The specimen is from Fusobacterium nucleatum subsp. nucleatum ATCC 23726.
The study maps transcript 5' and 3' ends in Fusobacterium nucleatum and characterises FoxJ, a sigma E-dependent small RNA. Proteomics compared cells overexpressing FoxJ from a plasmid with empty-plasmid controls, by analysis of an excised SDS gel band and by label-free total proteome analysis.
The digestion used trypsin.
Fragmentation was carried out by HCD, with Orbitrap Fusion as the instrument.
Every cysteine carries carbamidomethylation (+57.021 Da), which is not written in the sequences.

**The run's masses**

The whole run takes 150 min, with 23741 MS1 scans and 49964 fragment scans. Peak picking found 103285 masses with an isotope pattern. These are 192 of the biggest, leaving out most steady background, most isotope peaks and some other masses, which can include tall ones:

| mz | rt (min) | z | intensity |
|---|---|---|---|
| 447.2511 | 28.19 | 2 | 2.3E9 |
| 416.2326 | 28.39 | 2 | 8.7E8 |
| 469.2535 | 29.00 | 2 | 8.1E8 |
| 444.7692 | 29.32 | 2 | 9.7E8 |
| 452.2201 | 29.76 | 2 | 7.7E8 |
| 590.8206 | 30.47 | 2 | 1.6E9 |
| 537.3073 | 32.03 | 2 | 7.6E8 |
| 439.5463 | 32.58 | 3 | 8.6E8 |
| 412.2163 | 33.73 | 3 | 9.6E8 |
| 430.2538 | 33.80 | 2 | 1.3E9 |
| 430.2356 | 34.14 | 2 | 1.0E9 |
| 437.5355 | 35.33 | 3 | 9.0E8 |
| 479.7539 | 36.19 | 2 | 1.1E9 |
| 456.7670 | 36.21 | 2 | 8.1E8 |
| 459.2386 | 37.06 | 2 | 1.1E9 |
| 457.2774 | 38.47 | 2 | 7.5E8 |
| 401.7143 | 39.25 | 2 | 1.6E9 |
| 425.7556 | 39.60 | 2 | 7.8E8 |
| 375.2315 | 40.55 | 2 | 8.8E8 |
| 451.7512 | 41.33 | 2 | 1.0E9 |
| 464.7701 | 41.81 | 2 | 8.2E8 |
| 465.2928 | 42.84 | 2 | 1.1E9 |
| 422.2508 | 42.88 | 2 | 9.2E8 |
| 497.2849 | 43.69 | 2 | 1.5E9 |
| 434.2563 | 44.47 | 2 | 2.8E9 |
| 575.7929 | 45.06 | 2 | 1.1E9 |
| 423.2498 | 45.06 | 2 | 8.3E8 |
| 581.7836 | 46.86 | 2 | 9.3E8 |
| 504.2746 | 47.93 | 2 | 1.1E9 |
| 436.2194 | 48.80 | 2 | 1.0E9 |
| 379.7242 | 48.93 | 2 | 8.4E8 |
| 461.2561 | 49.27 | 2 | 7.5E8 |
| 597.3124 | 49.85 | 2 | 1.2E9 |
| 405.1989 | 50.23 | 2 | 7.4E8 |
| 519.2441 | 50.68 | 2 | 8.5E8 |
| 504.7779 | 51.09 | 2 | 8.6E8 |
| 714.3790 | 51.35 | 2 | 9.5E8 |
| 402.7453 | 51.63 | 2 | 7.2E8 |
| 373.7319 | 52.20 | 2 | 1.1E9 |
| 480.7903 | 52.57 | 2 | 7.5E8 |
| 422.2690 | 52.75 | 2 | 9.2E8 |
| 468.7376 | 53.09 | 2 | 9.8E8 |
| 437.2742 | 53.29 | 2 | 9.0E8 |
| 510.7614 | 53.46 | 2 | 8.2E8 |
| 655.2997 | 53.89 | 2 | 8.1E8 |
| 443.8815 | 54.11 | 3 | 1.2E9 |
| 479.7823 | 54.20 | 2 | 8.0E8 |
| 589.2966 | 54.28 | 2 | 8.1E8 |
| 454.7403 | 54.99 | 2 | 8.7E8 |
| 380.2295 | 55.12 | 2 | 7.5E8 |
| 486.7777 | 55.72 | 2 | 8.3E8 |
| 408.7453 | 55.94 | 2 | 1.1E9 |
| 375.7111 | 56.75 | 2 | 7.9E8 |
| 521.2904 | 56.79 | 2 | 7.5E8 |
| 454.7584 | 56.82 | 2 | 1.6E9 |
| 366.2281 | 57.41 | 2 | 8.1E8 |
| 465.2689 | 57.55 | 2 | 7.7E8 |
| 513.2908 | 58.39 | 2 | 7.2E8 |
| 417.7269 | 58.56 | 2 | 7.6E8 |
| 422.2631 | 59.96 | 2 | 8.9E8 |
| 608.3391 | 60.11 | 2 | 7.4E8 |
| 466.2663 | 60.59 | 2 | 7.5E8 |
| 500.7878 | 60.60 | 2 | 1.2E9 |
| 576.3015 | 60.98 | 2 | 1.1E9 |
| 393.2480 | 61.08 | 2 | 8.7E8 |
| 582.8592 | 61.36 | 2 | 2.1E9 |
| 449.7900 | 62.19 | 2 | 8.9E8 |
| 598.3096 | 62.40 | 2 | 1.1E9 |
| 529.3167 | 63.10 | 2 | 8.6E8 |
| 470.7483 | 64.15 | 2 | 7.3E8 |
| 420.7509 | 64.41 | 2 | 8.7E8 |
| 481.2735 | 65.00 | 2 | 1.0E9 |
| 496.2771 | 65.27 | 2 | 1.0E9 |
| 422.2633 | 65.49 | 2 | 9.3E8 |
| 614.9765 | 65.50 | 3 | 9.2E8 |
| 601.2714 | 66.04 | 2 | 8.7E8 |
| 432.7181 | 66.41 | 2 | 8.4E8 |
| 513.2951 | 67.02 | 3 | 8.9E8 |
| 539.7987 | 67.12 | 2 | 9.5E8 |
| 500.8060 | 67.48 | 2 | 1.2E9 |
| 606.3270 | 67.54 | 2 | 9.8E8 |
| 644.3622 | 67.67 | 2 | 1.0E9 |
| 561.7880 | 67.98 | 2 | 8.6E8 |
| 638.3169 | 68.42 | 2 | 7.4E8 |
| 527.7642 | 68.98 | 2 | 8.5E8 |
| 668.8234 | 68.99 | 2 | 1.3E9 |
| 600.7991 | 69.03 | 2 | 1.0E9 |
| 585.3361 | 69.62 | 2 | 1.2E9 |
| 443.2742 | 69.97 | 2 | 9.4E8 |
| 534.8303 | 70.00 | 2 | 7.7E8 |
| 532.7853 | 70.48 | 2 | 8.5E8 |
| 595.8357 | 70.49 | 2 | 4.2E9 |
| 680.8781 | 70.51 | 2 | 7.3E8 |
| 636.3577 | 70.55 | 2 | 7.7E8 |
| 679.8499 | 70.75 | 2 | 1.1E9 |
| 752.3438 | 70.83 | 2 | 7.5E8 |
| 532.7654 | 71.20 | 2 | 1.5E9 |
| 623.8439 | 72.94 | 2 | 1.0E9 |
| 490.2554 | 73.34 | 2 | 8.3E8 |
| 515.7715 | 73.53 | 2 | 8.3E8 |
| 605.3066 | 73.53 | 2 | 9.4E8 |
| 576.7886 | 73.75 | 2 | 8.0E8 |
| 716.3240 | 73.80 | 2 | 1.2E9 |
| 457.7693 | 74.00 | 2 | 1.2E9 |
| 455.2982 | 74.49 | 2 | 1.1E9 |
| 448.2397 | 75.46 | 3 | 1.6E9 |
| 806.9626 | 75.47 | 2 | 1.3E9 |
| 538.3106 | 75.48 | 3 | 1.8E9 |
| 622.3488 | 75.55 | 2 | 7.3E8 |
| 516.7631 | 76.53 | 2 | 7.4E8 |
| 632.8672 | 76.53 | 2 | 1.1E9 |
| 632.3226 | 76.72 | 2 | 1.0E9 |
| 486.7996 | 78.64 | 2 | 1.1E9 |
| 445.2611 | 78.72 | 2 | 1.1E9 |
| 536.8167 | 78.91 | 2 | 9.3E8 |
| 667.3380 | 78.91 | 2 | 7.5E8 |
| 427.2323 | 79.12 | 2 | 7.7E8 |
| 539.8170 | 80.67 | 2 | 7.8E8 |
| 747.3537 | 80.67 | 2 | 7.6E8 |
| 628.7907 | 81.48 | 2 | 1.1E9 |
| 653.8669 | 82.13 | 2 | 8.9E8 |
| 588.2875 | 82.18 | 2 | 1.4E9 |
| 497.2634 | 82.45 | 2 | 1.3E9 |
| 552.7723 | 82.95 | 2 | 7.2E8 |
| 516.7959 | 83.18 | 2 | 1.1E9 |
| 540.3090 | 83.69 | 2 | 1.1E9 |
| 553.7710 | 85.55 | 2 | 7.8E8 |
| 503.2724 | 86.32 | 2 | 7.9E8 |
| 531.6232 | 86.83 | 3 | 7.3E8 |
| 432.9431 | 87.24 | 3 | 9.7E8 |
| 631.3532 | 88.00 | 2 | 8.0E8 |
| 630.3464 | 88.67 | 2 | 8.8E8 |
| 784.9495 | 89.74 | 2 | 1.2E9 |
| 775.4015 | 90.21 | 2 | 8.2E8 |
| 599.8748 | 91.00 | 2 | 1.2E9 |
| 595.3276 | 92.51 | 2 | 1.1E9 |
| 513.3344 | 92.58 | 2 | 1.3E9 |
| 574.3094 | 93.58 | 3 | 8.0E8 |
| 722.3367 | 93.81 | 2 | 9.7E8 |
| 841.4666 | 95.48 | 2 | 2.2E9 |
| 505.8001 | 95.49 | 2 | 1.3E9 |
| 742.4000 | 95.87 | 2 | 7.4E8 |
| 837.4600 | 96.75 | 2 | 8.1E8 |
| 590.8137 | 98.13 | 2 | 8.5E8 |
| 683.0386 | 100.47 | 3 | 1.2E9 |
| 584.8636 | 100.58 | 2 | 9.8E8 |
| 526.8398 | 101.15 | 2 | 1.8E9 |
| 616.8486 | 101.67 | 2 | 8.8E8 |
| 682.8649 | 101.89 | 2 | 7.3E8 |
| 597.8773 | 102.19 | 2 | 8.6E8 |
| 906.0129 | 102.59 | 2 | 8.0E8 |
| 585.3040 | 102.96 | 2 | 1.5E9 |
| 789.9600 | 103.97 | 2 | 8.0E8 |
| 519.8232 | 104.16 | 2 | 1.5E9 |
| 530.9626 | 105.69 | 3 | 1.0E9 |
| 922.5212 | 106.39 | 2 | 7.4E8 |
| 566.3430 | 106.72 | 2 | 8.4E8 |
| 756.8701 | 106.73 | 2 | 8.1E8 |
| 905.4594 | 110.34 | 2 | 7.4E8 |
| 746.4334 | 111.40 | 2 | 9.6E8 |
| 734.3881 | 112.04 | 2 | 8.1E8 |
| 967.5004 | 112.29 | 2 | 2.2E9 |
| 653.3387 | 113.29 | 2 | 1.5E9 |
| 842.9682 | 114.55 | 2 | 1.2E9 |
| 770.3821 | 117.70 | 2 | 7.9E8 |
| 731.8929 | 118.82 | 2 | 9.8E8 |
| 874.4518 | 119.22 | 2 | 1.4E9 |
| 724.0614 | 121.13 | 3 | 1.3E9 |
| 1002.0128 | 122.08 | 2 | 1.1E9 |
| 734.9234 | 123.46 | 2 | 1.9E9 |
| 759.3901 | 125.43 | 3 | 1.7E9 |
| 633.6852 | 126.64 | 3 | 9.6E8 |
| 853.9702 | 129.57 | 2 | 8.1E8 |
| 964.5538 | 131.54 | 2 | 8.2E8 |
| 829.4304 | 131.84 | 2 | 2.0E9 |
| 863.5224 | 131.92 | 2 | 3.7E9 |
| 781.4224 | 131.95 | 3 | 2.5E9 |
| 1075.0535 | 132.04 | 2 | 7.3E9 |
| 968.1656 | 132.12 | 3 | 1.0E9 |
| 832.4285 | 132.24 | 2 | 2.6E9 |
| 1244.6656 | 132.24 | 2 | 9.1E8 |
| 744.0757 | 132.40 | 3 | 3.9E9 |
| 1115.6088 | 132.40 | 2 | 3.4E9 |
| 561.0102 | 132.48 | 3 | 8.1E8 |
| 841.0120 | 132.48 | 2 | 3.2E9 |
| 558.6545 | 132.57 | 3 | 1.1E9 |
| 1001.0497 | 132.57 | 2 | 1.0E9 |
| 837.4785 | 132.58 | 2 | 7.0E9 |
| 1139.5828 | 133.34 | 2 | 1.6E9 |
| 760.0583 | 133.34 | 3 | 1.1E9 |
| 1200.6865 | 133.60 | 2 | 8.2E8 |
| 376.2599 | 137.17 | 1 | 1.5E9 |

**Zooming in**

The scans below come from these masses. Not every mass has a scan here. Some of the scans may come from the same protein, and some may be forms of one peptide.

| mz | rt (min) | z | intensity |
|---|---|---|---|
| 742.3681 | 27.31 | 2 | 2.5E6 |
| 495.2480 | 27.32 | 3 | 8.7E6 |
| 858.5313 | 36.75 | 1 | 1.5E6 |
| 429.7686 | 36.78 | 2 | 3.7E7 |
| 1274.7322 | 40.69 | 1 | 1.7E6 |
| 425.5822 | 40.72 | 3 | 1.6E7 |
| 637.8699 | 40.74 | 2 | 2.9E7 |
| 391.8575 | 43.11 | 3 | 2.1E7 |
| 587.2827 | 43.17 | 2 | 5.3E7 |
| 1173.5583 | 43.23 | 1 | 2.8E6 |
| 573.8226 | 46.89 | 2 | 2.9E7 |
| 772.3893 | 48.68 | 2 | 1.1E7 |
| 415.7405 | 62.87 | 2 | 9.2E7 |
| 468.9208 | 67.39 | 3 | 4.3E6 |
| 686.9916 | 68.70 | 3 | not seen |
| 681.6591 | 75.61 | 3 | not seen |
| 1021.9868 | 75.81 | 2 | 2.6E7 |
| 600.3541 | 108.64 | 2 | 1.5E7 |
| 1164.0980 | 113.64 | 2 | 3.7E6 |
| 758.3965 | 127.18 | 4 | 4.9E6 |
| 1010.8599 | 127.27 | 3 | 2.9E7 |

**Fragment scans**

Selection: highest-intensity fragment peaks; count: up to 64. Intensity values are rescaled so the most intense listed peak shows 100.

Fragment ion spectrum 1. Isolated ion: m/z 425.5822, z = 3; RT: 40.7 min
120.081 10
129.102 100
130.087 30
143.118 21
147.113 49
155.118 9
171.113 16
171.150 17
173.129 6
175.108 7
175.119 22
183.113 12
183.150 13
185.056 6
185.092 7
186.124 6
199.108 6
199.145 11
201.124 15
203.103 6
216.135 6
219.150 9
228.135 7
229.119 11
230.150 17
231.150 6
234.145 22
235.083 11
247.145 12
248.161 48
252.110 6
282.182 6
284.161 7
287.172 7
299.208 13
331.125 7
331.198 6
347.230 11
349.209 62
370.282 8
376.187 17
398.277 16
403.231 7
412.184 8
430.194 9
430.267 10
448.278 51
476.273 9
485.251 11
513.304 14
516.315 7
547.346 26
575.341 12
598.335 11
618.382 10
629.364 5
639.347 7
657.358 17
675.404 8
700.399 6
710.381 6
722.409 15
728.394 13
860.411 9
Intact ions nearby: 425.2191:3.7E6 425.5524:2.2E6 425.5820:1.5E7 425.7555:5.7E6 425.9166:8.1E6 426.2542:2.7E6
Ion assignments: y1+ 147.113, y2+ 248.161, y3+ 349.209, y3++ 175.108, y4+ 448.278, y5+ 547.346, y6+ 618.382, y7+ 675.404, b3+ 299.208, b4+ 398.277, b5+ 513.304, b7+ 657.358, b8+ 728.394, y1-H2O+ 129.102, y1-NH3+ 130.087, y2-H2O+ 230.150, y3-H2O+ 331.198, y4-H2O+ 430.267, b3-NH3+ 282.182, b7-H2O+ 639.347, b8-H2O+ 710.381, a4+ 370.282, a7+ 629.364, a8+ 700.399, internal VA-CO 143.118, internal VA 171.113, internal VV-CO 171.150, internal VT-CO 173.129, internal VT-H2O 183.113, internal TT-H2O 185.092, internal VV 199.145, internal VT 201.124, internal TT 203.103, internal GAV 228.135, internal DSGA 331.125
Interpretation: KVAVDSGAVVTTK
Confidence in the match: 99%
Protein: DNA-directed RNA polymerase subunit beta (rpoB, Q8RHI6)
Another precursor seems to contribute: KFVEISK (2+), giving y2+ 234.145, y3+ 347.230, y4+ 476.273, y5+ 575.341, y6+ 722.409

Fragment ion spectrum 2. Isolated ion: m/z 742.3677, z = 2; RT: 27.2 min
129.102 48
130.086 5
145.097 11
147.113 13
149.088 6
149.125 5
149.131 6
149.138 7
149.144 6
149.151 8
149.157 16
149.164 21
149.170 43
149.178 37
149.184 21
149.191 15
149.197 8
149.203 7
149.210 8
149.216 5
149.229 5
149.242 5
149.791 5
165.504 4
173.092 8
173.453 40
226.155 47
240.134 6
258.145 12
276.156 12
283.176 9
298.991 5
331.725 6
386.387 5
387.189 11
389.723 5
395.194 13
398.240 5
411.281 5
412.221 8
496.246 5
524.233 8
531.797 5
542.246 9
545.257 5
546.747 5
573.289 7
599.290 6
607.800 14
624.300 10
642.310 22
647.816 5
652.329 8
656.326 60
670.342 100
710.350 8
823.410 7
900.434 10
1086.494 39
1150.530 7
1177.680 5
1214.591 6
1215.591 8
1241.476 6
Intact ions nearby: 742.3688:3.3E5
Ion assignments: y1+ 147.113, y2+ 276.156, y5+ 573.289, y6+ 670.342, y8+ 900.434, y10+ 1086.494, y11+ 1214.591, y11++ 607.800, y12++ 656.326, b2+ 173.092, b4+ 398.240, y1-H2O+ 129.102, y1-NH3+ 130.086, y2-H2O+ 258.145, y3-H2O+ 387.189, y6-H2O+ 652.329, y11-NH3++ 599.290, y12-NH3++ 647.816, b10-NH3++ 496.246, a2+ 145.097, internal PKG 283.176, internal EPPA 395.194, internal PKGE 412.221, internal PPAEE 524.233, internal PKGETE 642.310, y11+ 13C 1215.591
Interpretation: TAPKGETEPPAEEK
Confidence in the match: 99%
Protein: DNA-directed RNA polymerase subunit beta (rpoB, Q8RHI6)

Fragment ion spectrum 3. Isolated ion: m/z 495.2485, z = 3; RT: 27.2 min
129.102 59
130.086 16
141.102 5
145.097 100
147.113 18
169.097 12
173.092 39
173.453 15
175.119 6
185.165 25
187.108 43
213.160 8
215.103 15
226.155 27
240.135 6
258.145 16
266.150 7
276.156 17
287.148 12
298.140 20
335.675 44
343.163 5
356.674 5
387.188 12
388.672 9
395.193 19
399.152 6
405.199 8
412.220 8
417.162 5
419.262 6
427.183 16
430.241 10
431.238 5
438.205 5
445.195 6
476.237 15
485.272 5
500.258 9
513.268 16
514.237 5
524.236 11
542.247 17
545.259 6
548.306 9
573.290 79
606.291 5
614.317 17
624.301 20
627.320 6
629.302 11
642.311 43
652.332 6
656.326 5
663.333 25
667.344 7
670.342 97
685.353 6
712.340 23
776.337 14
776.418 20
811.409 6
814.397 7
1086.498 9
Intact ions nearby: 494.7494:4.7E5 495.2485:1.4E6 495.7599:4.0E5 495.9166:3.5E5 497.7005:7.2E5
Same neutral mass as scan 2, in a different charge state and at about the same time. Shared peaks include that scan's b2+, y1+, y2+, y5+, y6+, y10+ and y12++.
Ion assignments: y1+ 147.113, y2+ 276.156, y3+ 405.199, y4+ 476.237, y5+ 573.290, y5++ 287.148, y6+ 670.342, y6++ 335.675, y10+ 1086.498, y12++ 656.326, b2+ 173.092, b7+ 685.353, b8+ 814.397, y1-H2O+ 129.102, y1-NH3+ 130.086, y2-H2O+ 258.145, y3-H2O+ 387.188, y6-H2O+ 652.332, b7-H2O+ 667.344, a2+ 145.097, internal AP-CO 141.102, internal AP 169.097, internal PK 226.155, internal PPA 266.150, internal PAE 298.140, internal EPPA 395.193, internal PKGE 412.220, internal GETE 417.162, internal PAEE 427.183, internal PKGET 513.268, internal PPAEE 524.236, internal PKGETE 642.311
Interpretation: TAPKGETEPPAEEK
Confidence in the match: 99%
Protein: DNA-directed RNA polymerase subunit beta (rpoB, Q8RHI6)

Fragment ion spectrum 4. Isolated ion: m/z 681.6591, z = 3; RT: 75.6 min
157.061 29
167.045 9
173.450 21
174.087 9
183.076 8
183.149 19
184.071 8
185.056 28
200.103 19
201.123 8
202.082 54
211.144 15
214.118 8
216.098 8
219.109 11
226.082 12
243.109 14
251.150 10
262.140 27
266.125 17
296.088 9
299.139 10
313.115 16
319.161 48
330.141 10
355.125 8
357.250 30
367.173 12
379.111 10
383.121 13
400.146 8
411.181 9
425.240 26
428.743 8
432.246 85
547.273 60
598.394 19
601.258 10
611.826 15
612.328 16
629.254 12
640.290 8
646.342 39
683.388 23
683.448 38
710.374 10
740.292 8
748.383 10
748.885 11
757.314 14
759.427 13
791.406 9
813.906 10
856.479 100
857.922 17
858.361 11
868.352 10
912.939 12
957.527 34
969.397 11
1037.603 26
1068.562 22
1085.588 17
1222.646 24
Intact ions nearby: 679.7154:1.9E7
Ion assignments: y2+ 262.140, y3+ 319.161, y4+ 432.246, y5+ 547.273, y6+ 646.342, y7+ 759.427, y8+ 856.479, y8++ 428.743, y9+ 957.527, y10+ 1085.588, y11+ 1222.646, y11++ 611.826, y13++ 748.383, y14++ 813.906, b2+ 202.082, b3+ 330.141, y10-NH3+ 1068.562, y16-NH3++ 912.939, b2-H2O+ 184.071, b2-NH3+ 185.056, b3-NH3+ 313.115, b4-NH3+ 400.146, a2+ 174.087, internal PL-CO 183.149, internal PL 211.144, internal QS 216.098, internal NQ 243.109, internal LH 251.150, internal HQ 266.125, internal HQT 367.173, internal SMC 379.111, internal CLH 411.181, internal PLVD 425.240, y11++ 13C 612.328, y13++ 13C 748.885
Interpretation: SNQSMCLHQTPLVDLGDK
Confidence in the match: 99%
Protein: DNA-directed RNA polymerase subunit beta (rpoB, Q8RHI6)

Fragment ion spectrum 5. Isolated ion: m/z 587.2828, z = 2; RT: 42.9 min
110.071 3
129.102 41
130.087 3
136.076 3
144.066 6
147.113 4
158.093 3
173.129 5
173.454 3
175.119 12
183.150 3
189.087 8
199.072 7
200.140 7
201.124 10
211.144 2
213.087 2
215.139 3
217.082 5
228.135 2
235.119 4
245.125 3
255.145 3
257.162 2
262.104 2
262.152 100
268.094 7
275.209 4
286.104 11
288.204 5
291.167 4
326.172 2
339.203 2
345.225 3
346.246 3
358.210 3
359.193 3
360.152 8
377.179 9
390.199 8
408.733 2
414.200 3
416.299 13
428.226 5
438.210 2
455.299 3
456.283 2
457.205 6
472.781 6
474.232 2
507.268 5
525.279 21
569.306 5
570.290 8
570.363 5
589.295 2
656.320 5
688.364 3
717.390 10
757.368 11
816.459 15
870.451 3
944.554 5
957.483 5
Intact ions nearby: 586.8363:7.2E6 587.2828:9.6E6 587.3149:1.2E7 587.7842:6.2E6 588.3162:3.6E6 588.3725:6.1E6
Ion assignments: y1+ 147.113, y3+ 291.167, y4+ 428.226, y5+ 525.279, y6+ 656.320, y7+ 757.368, y8+ 870.451, y9+ 957.483, b2+ 217.082, y1-H2O+ 129.102, y1-NH3+ 130.087, y5-H2O+ 507.268, b2-H2O+ 199.072, b3-H2O+ 286.104, a2+ 189.087, immonium H 110.071
Interpretation: DTSLTMPHGSK
Confidence in the match: 99%
Protein: DNA-directed RNA polymerase subunit beta (rpoB, Q8RHI6)
Another precursor seems to contribute: DIKVEGDLRK (2+), giving y3+ 416.299, b4+ 456.283, y6+ 717.390, y7+ 816.459, y8+ 944.554

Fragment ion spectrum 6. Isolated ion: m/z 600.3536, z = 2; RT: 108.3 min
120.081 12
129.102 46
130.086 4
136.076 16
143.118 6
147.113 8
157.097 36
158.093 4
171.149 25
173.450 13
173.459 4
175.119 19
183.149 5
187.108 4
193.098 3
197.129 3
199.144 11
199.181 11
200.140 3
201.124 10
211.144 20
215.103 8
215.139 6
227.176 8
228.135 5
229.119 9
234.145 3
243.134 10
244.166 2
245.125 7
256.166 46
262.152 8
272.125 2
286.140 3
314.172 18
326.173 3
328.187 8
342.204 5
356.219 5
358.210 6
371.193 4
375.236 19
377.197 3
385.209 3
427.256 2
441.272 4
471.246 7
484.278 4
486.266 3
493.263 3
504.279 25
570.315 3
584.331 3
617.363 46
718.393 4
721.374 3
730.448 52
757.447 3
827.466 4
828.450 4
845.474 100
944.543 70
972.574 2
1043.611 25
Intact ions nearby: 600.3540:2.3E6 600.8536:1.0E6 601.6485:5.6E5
Ion assignments: y1+ 175.119, y2+ 262.152, y3+ 375.236, y4+ 504.279, y5+ 617.363, y6+ 730.448, y7+ 845.474, y8+ 944.543, y9+ 1043.611, b2+ 157.097, b3+ 256.166, y1-NH3+ 158.093, y2-NH3+ 245.125, y3-NH3+ 358.210, y4-H2O+ 486.266, y7-H2O+ 827.466, y7-NH3+ 828.450, a2+ 129.102, internal VV-CO 171.149, internal VD-CO 187.108, internal VV 199.144, internal IL-CO 199.181, internal LS 201.124, internal VD 215.103, internal LE-CO 215.139, internal IL 227.176, internal DI 229.119, internal LE 243.134, internal VVD 314.172, internal VDI 328.187, internal DIL 342.204, internal ILE 356.219, internal VVDI 427.256, internal VDIL 441.272, internal DILE 471.246
Interpretation: GVVVDILELSR
Confidence in the match: 99%
Protein: DNA-directed RNA polymerase subunit beta (rpoB, Q8RHI6)

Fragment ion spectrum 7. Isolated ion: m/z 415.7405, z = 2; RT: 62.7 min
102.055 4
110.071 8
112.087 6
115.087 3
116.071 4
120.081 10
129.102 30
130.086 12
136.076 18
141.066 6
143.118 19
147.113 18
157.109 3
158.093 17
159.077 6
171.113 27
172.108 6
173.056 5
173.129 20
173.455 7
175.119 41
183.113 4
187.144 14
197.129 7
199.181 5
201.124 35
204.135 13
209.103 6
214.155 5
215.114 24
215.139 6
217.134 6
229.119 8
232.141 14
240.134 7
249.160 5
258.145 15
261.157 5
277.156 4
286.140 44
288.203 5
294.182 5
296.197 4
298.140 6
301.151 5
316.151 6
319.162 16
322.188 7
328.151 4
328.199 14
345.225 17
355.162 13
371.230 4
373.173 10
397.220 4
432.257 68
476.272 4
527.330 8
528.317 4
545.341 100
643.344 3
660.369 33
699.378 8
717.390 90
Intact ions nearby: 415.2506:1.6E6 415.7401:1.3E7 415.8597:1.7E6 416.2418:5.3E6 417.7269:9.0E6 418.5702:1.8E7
Ion assignments: y1+ 175.119, y2+ 232.141, y3+ 345.225, y4+ 432.257, y5+ 545.341, y6+ 660.369, y7+ 717.390, b2+ 171.113, b3+ 286.140, y1-H2O+ 157.109, y1-NH3+ 158.093, y2-NH3+ 215.114, y3-NH3+ 328.199, y5-H2O+ 527.330, y5-NH3+ 528.317, y6-NH3+ 643.344, y7-H2O+ 699.378, a2+ 143.118, a3+ 258.145, internal GD 173.056, internal LS-CO 173.129, internal LS-H2O 183.113, internal LS 201.124, internal DL 229.119, internal DLS-H2O 298.140, internal DLS 316.151, internal LSLG 371.230, internal GDLS 373.173, immonium R-NH3 112.087
Interpretation: LGDLSLGR
Confidence in the match: 99%
Protein: DNA-directed RNA polymerase subunit beta (rpoB, Q8RHI6)

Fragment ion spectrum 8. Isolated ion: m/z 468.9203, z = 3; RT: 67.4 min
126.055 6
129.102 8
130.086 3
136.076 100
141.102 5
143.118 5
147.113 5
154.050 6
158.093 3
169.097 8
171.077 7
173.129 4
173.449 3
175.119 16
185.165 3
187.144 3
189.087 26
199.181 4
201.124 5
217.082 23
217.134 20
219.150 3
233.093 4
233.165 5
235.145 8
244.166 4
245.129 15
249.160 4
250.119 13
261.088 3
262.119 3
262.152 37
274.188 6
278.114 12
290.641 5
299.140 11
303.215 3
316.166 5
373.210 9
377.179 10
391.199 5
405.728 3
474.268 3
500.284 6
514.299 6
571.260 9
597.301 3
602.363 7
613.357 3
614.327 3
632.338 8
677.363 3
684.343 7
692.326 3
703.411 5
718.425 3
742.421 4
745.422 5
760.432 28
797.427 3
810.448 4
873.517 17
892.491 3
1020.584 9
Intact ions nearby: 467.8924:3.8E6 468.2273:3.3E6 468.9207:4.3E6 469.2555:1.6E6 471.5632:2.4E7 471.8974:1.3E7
Ion assignments: y1+ 147.113, y2+ 303.215, y5+ 602.363, y6+ 703.411, y7+ 760.432, y8+ 873.517, y9+ 1020.584, b2+ 217.082, y1-H2O+ 129.102, y1-NH3+ 130.086, y7-H2O+ 742.421, a2+ 189.087, internal APF 316.166
Interpretation: SEAPFIGTGLERK
Confidence in the match: 99%
Protein: DNA-directed RNA polymerase subunit beta (rpoB, Q8RHI6)

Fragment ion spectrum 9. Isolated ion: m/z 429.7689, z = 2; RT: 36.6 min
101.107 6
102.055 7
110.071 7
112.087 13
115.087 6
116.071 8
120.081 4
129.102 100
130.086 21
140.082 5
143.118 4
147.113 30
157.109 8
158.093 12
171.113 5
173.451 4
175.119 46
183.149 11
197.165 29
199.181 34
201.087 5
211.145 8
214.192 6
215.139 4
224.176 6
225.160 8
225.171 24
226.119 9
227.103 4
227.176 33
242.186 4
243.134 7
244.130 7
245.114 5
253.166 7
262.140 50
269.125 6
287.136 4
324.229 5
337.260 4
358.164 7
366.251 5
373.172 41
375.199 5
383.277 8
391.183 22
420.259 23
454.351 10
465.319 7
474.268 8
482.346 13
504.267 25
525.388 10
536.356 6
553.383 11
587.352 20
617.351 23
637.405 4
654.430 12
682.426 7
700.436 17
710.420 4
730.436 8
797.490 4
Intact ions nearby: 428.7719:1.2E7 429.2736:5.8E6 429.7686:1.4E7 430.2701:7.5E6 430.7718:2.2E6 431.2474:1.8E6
Ion assignments: y1+ 147.113, y2+ 262.140, y3+ 391.183, y4+ 504.267, y5+ 617.351, y6+ 730.436, b2+ 242.186, y1-H2O+ 129.102, y1-NH3+ 130.086, y2-H2O+ 244.130, y2-NH3+ 245.114, y3-H2O+ 373.172, b2-H2O+ 224.176, b2-NH3+ 225.160, b3-H2O+ 337.260, a1+ 101.107, a2+ 214.192, internal IED 358.164, immonium E 102.055
Interpretation: KIIIEDK
Confidence in the match: 99%
Protein: DNA-directed RNA polymerase subunit beta (rpoB, Q8RHI6)
Another precursor seems to contribute: RILVAER (2+), giving y1+ 175.119, y3+ 375.199, b3+ 383.277, y4+ 474.268, b4+ 482.346, b5+ 553.383, y5+ 587.352, b6+ 682.426, y6+ 700.436

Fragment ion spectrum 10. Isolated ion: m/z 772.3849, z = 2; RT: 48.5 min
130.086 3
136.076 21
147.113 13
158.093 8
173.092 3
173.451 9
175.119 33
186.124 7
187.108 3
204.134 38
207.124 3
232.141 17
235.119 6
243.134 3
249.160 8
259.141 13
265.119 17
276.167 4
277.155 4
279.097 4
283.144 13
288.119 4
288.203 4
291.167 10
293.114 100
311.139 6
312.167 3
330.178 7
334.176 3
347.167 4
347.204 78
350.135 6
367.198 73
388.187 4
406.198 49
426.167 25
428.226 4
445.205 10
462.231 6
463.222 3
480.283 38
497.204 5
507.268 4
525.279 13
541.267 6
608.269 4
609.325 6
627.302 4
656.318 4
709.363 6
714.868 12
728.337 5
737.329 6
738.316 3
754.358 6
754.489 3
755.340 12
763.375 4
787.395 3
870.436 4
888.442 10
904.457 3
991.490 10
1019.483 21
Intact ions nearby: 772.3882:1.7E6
Relative to scan 5, the neutral mass is about 370.20 Da heavier. Recurring here: scan 5's y1+, y3+, y4+, y5+ and y6+.
Ion assignments: y1+ 147.113, y3+ 291.167, y4+ 428.226, y5+ 525.279, y6+ 656.318, y13++ 714.868, b7+ 787.395, b8+ 888.442, b9+ 1019.483, b11++ 627.302, y1-NH3+ 130.086, y5-H2O+ 507.268, a2+ 187.108, a9+ 991.490, precursor-H2O++ 763.375
Interpretation: DVRDTSLTMPHGSK
Confidence in the match: 90%
Protein: DNA-directed RNA polymerase subunit beta (rpoB, Q8RHI6)

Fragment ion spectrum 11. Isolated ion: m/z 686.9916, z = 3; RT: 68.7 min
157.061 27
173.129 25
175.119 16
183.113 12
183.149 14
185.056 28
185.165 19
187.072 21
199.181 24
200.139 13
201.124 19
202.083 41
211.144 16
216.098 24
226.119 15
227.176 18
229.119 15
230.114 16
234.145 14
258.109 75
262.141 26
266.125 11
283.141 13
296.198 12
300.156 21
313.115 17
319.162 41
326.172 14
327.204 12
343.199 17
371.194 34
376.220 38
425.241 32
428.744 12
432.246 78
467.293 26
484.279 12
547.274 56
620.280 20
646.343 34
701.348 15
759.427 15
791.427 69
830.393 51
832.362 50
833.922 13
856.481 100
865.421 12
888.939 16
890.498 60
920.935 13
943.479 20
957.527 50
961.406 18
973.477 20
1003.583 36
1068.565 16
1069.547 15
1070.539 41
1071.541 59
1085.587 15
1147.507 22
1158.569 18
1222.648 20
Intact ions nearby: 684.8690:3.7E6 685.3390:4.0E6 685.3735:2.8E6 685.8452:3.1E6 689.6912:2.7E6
Against scan 4, the neutral mass is about 16.00 Da heavier. Shared peaks include that scan's y5+, y6+, y7+, y8+, y8++, y9+, y10+ and y11+.
Ion assignments: y2+ 262.141, y3+ 319.162, y4+ 432.246, y5+ 547.274, y6+ 646.343, y7+ 759.427, y8+ 856.481, y8++ 428.744, y9+ 957.527, y10+ 1085.587, y11+ 1222.648, y15++ 865.421, b2+ 202.083, y10-NH3+ 1068.565, y16-NH3++ 920.935, b2-NH3+ 185.056, b3-NH3+ 313.115, internal PLVD 425.241
Interpretation: SNQSM(ox)CLHQTPLVDLGDK
Confidence in the match: 99%
Protein: DNA-directed RNA polymerase subunit beta (rpoB, Q8RHI6)

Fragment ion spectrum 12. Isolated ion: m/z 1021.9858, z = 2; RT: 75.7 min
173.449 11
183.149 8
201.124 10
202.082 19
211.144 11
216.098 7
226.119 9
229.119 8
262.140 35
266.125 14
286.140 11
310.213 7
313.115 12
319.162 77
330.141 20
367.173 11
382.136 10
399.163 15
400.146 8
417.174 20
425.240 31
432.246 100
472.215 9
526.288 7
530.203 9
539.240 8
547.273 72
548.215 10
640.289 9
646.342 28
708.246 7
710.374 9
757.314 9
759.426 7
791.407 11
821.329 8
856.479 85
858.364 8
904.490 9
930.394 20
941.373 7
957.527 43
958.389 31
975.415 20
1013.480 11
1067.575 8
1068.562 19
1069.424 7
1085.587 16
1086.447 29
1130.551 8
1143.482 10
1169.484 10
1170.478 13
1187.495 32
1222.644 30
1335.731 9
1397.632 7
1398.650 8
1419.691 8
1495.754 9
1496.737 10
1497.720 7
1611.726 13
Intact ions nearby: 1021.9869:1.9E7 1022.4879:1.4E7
Same neutral mass as scan 4, in a different charge state and at about the same time. Shared peaks include scan 4's y4+, y5+, y6+, y7+, y8+, y9+, y10+ and y11+.
Ion assignments: y2+ 262.140, y3+ 319.162, y4+ 432.246, y5+ 547.273, y6+ 646.342, y7+ 759.426, y8+ 856.479, y9+ 957.527, y10+ 1085.587, y11+ 1222.644, y12+ 1335.731, y13+ 1495.754, b2+ 202.082, b3+ 330.141, b4+ 417.174, b5+ 548.215, b6+ 708.246, b7+ 821.329, b8+ 958.389, b9+ 1086.447, b10+ 1187.495, b12+ 1397.632, b14+ 1611.726, y10-H2O+ 1067.575, y10-NH3+ 1068.562, b3-NH3+ 313.115, b4-H2O+ 399.163, b4-NH3+ 400.146, b5-H2O+ 530.203, b9-NH3+ 1069.424, b10-H2O+ 1169.484, b10-NH3+ 1170.478, a8+ 930.394, precursor-NH3++ 1013.480, internal PL-CO 183.149, internal DL-CO 201.124, internal PL 211.144, internal QS 216.098, internal DL 229.119, internal HQ 266.125, internal DLG 286.140, internal PLV 310.213, internal HQT 367.173, internal PLVD 425.240, internal CLHQ 539.240
Interpretation: SNQSMCLHQTPLVDLGDK
Confidence in the match: 99%
Protein: DNA-directed RNA polymerase subunit beta (rpoB, Q8RHI6)

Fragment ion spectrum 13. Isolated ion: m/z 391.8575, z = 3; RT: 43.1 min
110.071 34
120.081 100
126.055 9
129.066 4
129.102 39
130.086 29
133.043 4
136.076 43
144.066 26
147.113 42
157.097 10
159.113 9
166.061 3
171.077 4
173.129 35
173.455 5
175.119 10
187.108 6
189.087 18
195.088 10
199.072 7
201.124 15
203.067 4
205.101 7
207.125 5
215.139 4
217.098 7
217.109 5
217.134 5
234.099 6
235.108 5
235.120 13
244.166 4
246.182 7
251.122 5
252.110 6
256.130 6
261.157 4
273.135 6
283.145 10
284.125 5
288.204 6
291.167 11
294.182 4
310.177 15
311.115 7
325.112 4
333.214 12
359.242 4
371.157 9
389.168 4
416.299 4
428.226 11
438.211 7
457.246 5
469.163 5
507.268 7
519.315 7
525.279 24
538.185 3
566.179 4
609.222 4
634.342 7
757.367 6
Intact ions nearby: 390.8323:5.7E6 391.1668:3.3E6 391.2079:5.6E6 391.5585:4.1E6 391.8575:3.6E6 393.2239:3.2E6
The same neutral mass as scan 5, at another charge and at about the same time. Recurring here: scan 5's y1+, y3+, y4+, y5+ and y7+.
Ion assignments: y1+ 147.113, y3+ 291.167, y4+ 428.226, y5+ 525.279, y7+ 757.367, y1-H2O+ 129.102, y1-NH3+ 130.086, y5-H2O+ 507.268, b2-H2O+ 199.072, a2+ 189.087, immonium H 110.071
Interpretation: DTSLTMPHGSK
Confidence in the match: 99%
Protein: DNA-directed RNA polymerase subunit beta (rpoB, Q8RHI6)

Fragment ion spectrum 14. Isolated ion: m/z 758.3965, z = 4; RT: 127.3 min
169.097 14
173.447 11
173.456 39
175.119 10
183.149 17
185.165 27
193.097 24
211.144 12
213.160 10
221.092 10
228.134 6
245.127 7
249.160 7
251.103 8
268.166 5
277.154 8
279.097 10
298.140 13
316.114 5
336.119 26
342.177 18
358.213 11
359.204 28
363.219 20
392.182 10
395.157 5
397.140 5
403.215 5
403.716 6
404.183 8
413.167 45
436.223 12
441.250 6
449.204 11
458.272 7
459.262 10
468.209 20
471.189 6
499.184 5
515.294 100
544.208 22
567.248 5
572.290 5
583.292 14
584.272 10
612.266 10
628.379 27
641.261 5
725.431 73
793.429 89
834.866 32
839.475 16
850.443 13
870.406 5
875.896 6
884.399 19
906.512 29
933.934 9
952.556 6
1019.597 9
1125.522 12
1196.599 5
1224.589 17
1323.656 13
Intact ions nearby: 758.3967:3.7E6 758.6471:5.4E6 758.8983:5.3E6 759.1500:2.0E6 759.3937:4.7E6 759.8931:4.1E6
Ion assignments: y1+ 175.119, y3+ 359.204, y4+ 458.272, y5+ 515.294, y6+ 628.379, y7+ 725.431, y7++ 363.219, y8+ 839.475, y9+ 952.556, b2+ 213.160, y2-NH3+ 245.127, y3-NH3+ 342.177, y4-NH3+ 441.250, b11-H2O+ 1224.589, a2+ 185.165, internal PLG 268.166, internal PAE 298.140, internal AED 316.114, internal PFL 358.213, internal PAED 413.167, internal PAEDM 544.208, internal PAEDMP 641.261
Interpretation: VLPAEDMPFLEDGTHLDVVLNPLGVPSR
Confidence in the match: 90%
Protein: DNA-directed RNA polymerase subunit beta (rpoB, Q8RHI6)

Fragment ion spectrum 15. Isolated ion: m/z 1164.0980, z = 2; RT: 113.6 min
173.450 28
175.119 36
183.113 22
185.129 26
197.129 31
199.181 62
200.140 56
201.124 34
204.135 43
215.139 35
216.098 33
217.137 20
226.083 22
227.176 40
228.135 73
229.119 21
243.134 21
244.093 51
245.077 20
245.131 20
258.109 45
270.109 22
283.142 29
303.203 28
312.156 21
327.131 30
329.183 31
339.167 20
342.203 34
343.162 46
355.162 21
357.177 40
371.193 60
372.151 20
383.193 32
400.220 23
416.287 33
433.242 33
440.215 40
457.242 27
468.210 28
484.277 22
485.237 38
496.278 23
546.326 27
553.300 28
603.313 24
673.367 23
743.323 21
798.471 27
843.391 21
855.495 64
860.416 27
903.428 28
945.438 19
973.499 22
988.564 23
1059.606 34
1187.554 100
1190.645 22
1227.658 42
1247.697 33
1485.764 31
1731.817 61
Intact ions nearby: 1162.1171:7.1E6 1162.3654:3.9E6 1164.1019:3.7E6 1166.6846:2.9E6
Ion assignments: y2+ 204.135, y3+ 303.203, y4+ 416.287, y8+ 798.471, y9+ 855.495, y13+ 1227.658, b2+ 228.135, b3+ 343.162, b7+ 743.323, a2+ 200.140, internal PGD 270.109, internal GPGD 327.131, internal DIL 342.203, internal EVGP 383.193, internal PGDIL 496.278
Interpretation: NLDEN(deam)GVIMIGSEVGPGDILVGK
Confidence in the match: 90%
Protein: DNA-directed RNA polymerase subunit beta (rpoB, Q8RHI6)

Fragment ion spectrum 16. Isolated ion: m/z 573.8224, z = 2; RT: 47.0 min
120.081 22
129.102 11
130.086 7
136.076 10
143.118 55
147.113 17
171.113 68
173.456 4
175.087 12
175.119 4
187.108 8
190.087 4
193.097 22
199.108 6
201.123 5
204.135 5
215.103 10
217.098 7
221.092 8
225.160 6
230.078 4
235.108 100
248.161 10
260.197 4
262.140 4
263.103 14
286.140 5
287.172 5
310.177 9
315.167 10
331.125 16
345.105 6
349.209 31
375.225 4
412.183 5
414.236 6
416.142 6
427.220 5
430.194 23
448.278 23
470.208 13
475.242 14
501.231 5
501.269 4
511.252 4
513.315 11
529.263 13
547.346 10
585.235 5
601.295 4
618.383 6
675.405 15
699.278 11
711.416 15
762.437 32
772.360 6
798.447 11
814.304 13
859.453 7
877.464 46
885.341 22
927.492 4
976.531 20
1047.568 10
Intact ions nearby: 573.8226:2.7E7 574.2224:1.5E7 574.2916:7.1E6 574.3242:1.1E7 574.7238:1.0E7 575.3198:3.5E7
Against scan 1, this peptide measures about 128.09 Da lighter. Shared peaks include scan 1's y1+, y2+, y3+, y4+, y5+, y6+ and y7+. Shifted by that mass: that scan's b3+ to 171.113 (b2+ here), b7+ to 529.263 (b6+ here).
Ion assignments: y1+ 147.113, y2+ 248.161, y3+ 349.209, y4+ 448.278, y5+ 547.346, y6+ 618.383, y7+ 675.405, y8+ 762.437, y9+ 877.464, y10+ 976.531, y11+ 1047.568, b2+ 171.113, b6+ 529.263, y1-H2O+ 129.102, y1-NH3+ 130.086, y9-H2O+ 859.453, b6-H2O+ 511.252, a2+ 143.118, a6+ 501.269, internal VD-CO 187.108, internal VT 201.123, internal VD 215.103, internal AVD 286.140, internal SGAV 315.167, internal DSGA 331.125
Interpretation: VAVDSGAVVTTK
Confidence in the match: 99%
Protein: DNA-directed RNA polymerase subunit beta (rpoB, Q8RHI6)
Another precursor seems to contribute: DFADNDCYK (2+), giving b2+ 263.103, y2+ 310.177, y3+ 470.208, y4+ 585.235, y5+ 699.278, y6+ 814.304, y7+ 885.341

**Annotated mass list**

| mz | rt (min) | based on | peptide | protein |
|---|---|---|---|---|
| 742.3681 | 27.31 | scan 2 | TAPKGETEPPAEEK | rpoB |
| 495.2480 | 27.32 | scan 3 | TAPKGETEPPAEEK | rpoB |
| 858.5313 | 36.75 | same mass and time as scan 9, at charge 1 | KIIIEDK | rpoB |
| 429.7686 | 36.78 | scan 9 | KIIIEDK | rpoB |
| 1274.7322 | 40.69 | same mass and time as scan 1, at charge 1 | KVAVDSGAVVTTK | rpoB |
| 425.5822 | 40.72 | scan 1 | KVAVDSGAVVTTK | rpoB |
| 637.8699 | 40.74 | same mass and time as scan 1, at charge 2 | KVAVDSGAVVTTK | rpoB |
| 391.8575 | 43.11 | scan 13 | DTSLTMPHGSK | rpoB |
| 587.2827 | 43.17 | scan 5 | DTSLTMPHGSK | rpoB |
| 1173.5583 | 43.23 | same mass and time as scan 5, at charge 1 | DTSLTMPHGSK | rpoB |
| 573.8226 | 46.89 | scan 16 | VAVDSGAVVTTK | rpoB |
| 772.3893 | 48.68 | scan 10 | DVRDTSLTMPHGSK | rpoB |
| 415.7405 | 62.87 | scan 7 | LGDLSLGR | rpoB |
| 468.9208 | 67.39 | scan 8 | SEAPFIGTGLERK | rpoB |
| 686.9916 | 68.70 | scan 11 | SNQSM(ox)CLHQTPLVDLGDK | rpoB |
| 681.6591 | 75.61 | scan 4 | SNQSMCLHQTPLVDLGDK | rpoB |
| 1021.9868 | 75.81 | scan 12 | SNQSMCLHQTPLVDLGDK | rpoB |
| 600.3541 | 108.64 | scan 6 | GVVVDILELSR | rpoB |
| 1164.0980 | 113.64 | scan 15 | NLDEN(deam)GVIMIGSEVGPGDILVGK | rpoB |
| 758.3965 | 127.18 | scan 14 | VLPAEDMPFLEDGTHLDVVLNPLGVPSR | rpoB |
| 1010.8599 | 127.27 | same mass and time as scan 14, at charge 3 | VLPAEDMPFLEDGTHLDVVLNPLGVPSR | rpoB |

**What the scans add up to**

- Scans 1, 2, 3, 4, 5, 6, 7, 8, 9, 10, 11, 12, 13, 14, 15 and 16: 12 peptides of DNA-directed RNA polymerase subunit beta (rpoB, Q8RHI6). These scans cover residues 653-677, 689-695, 710-727, 742-749, 815-851, 863-887 and 930-957 of its 1184 residues.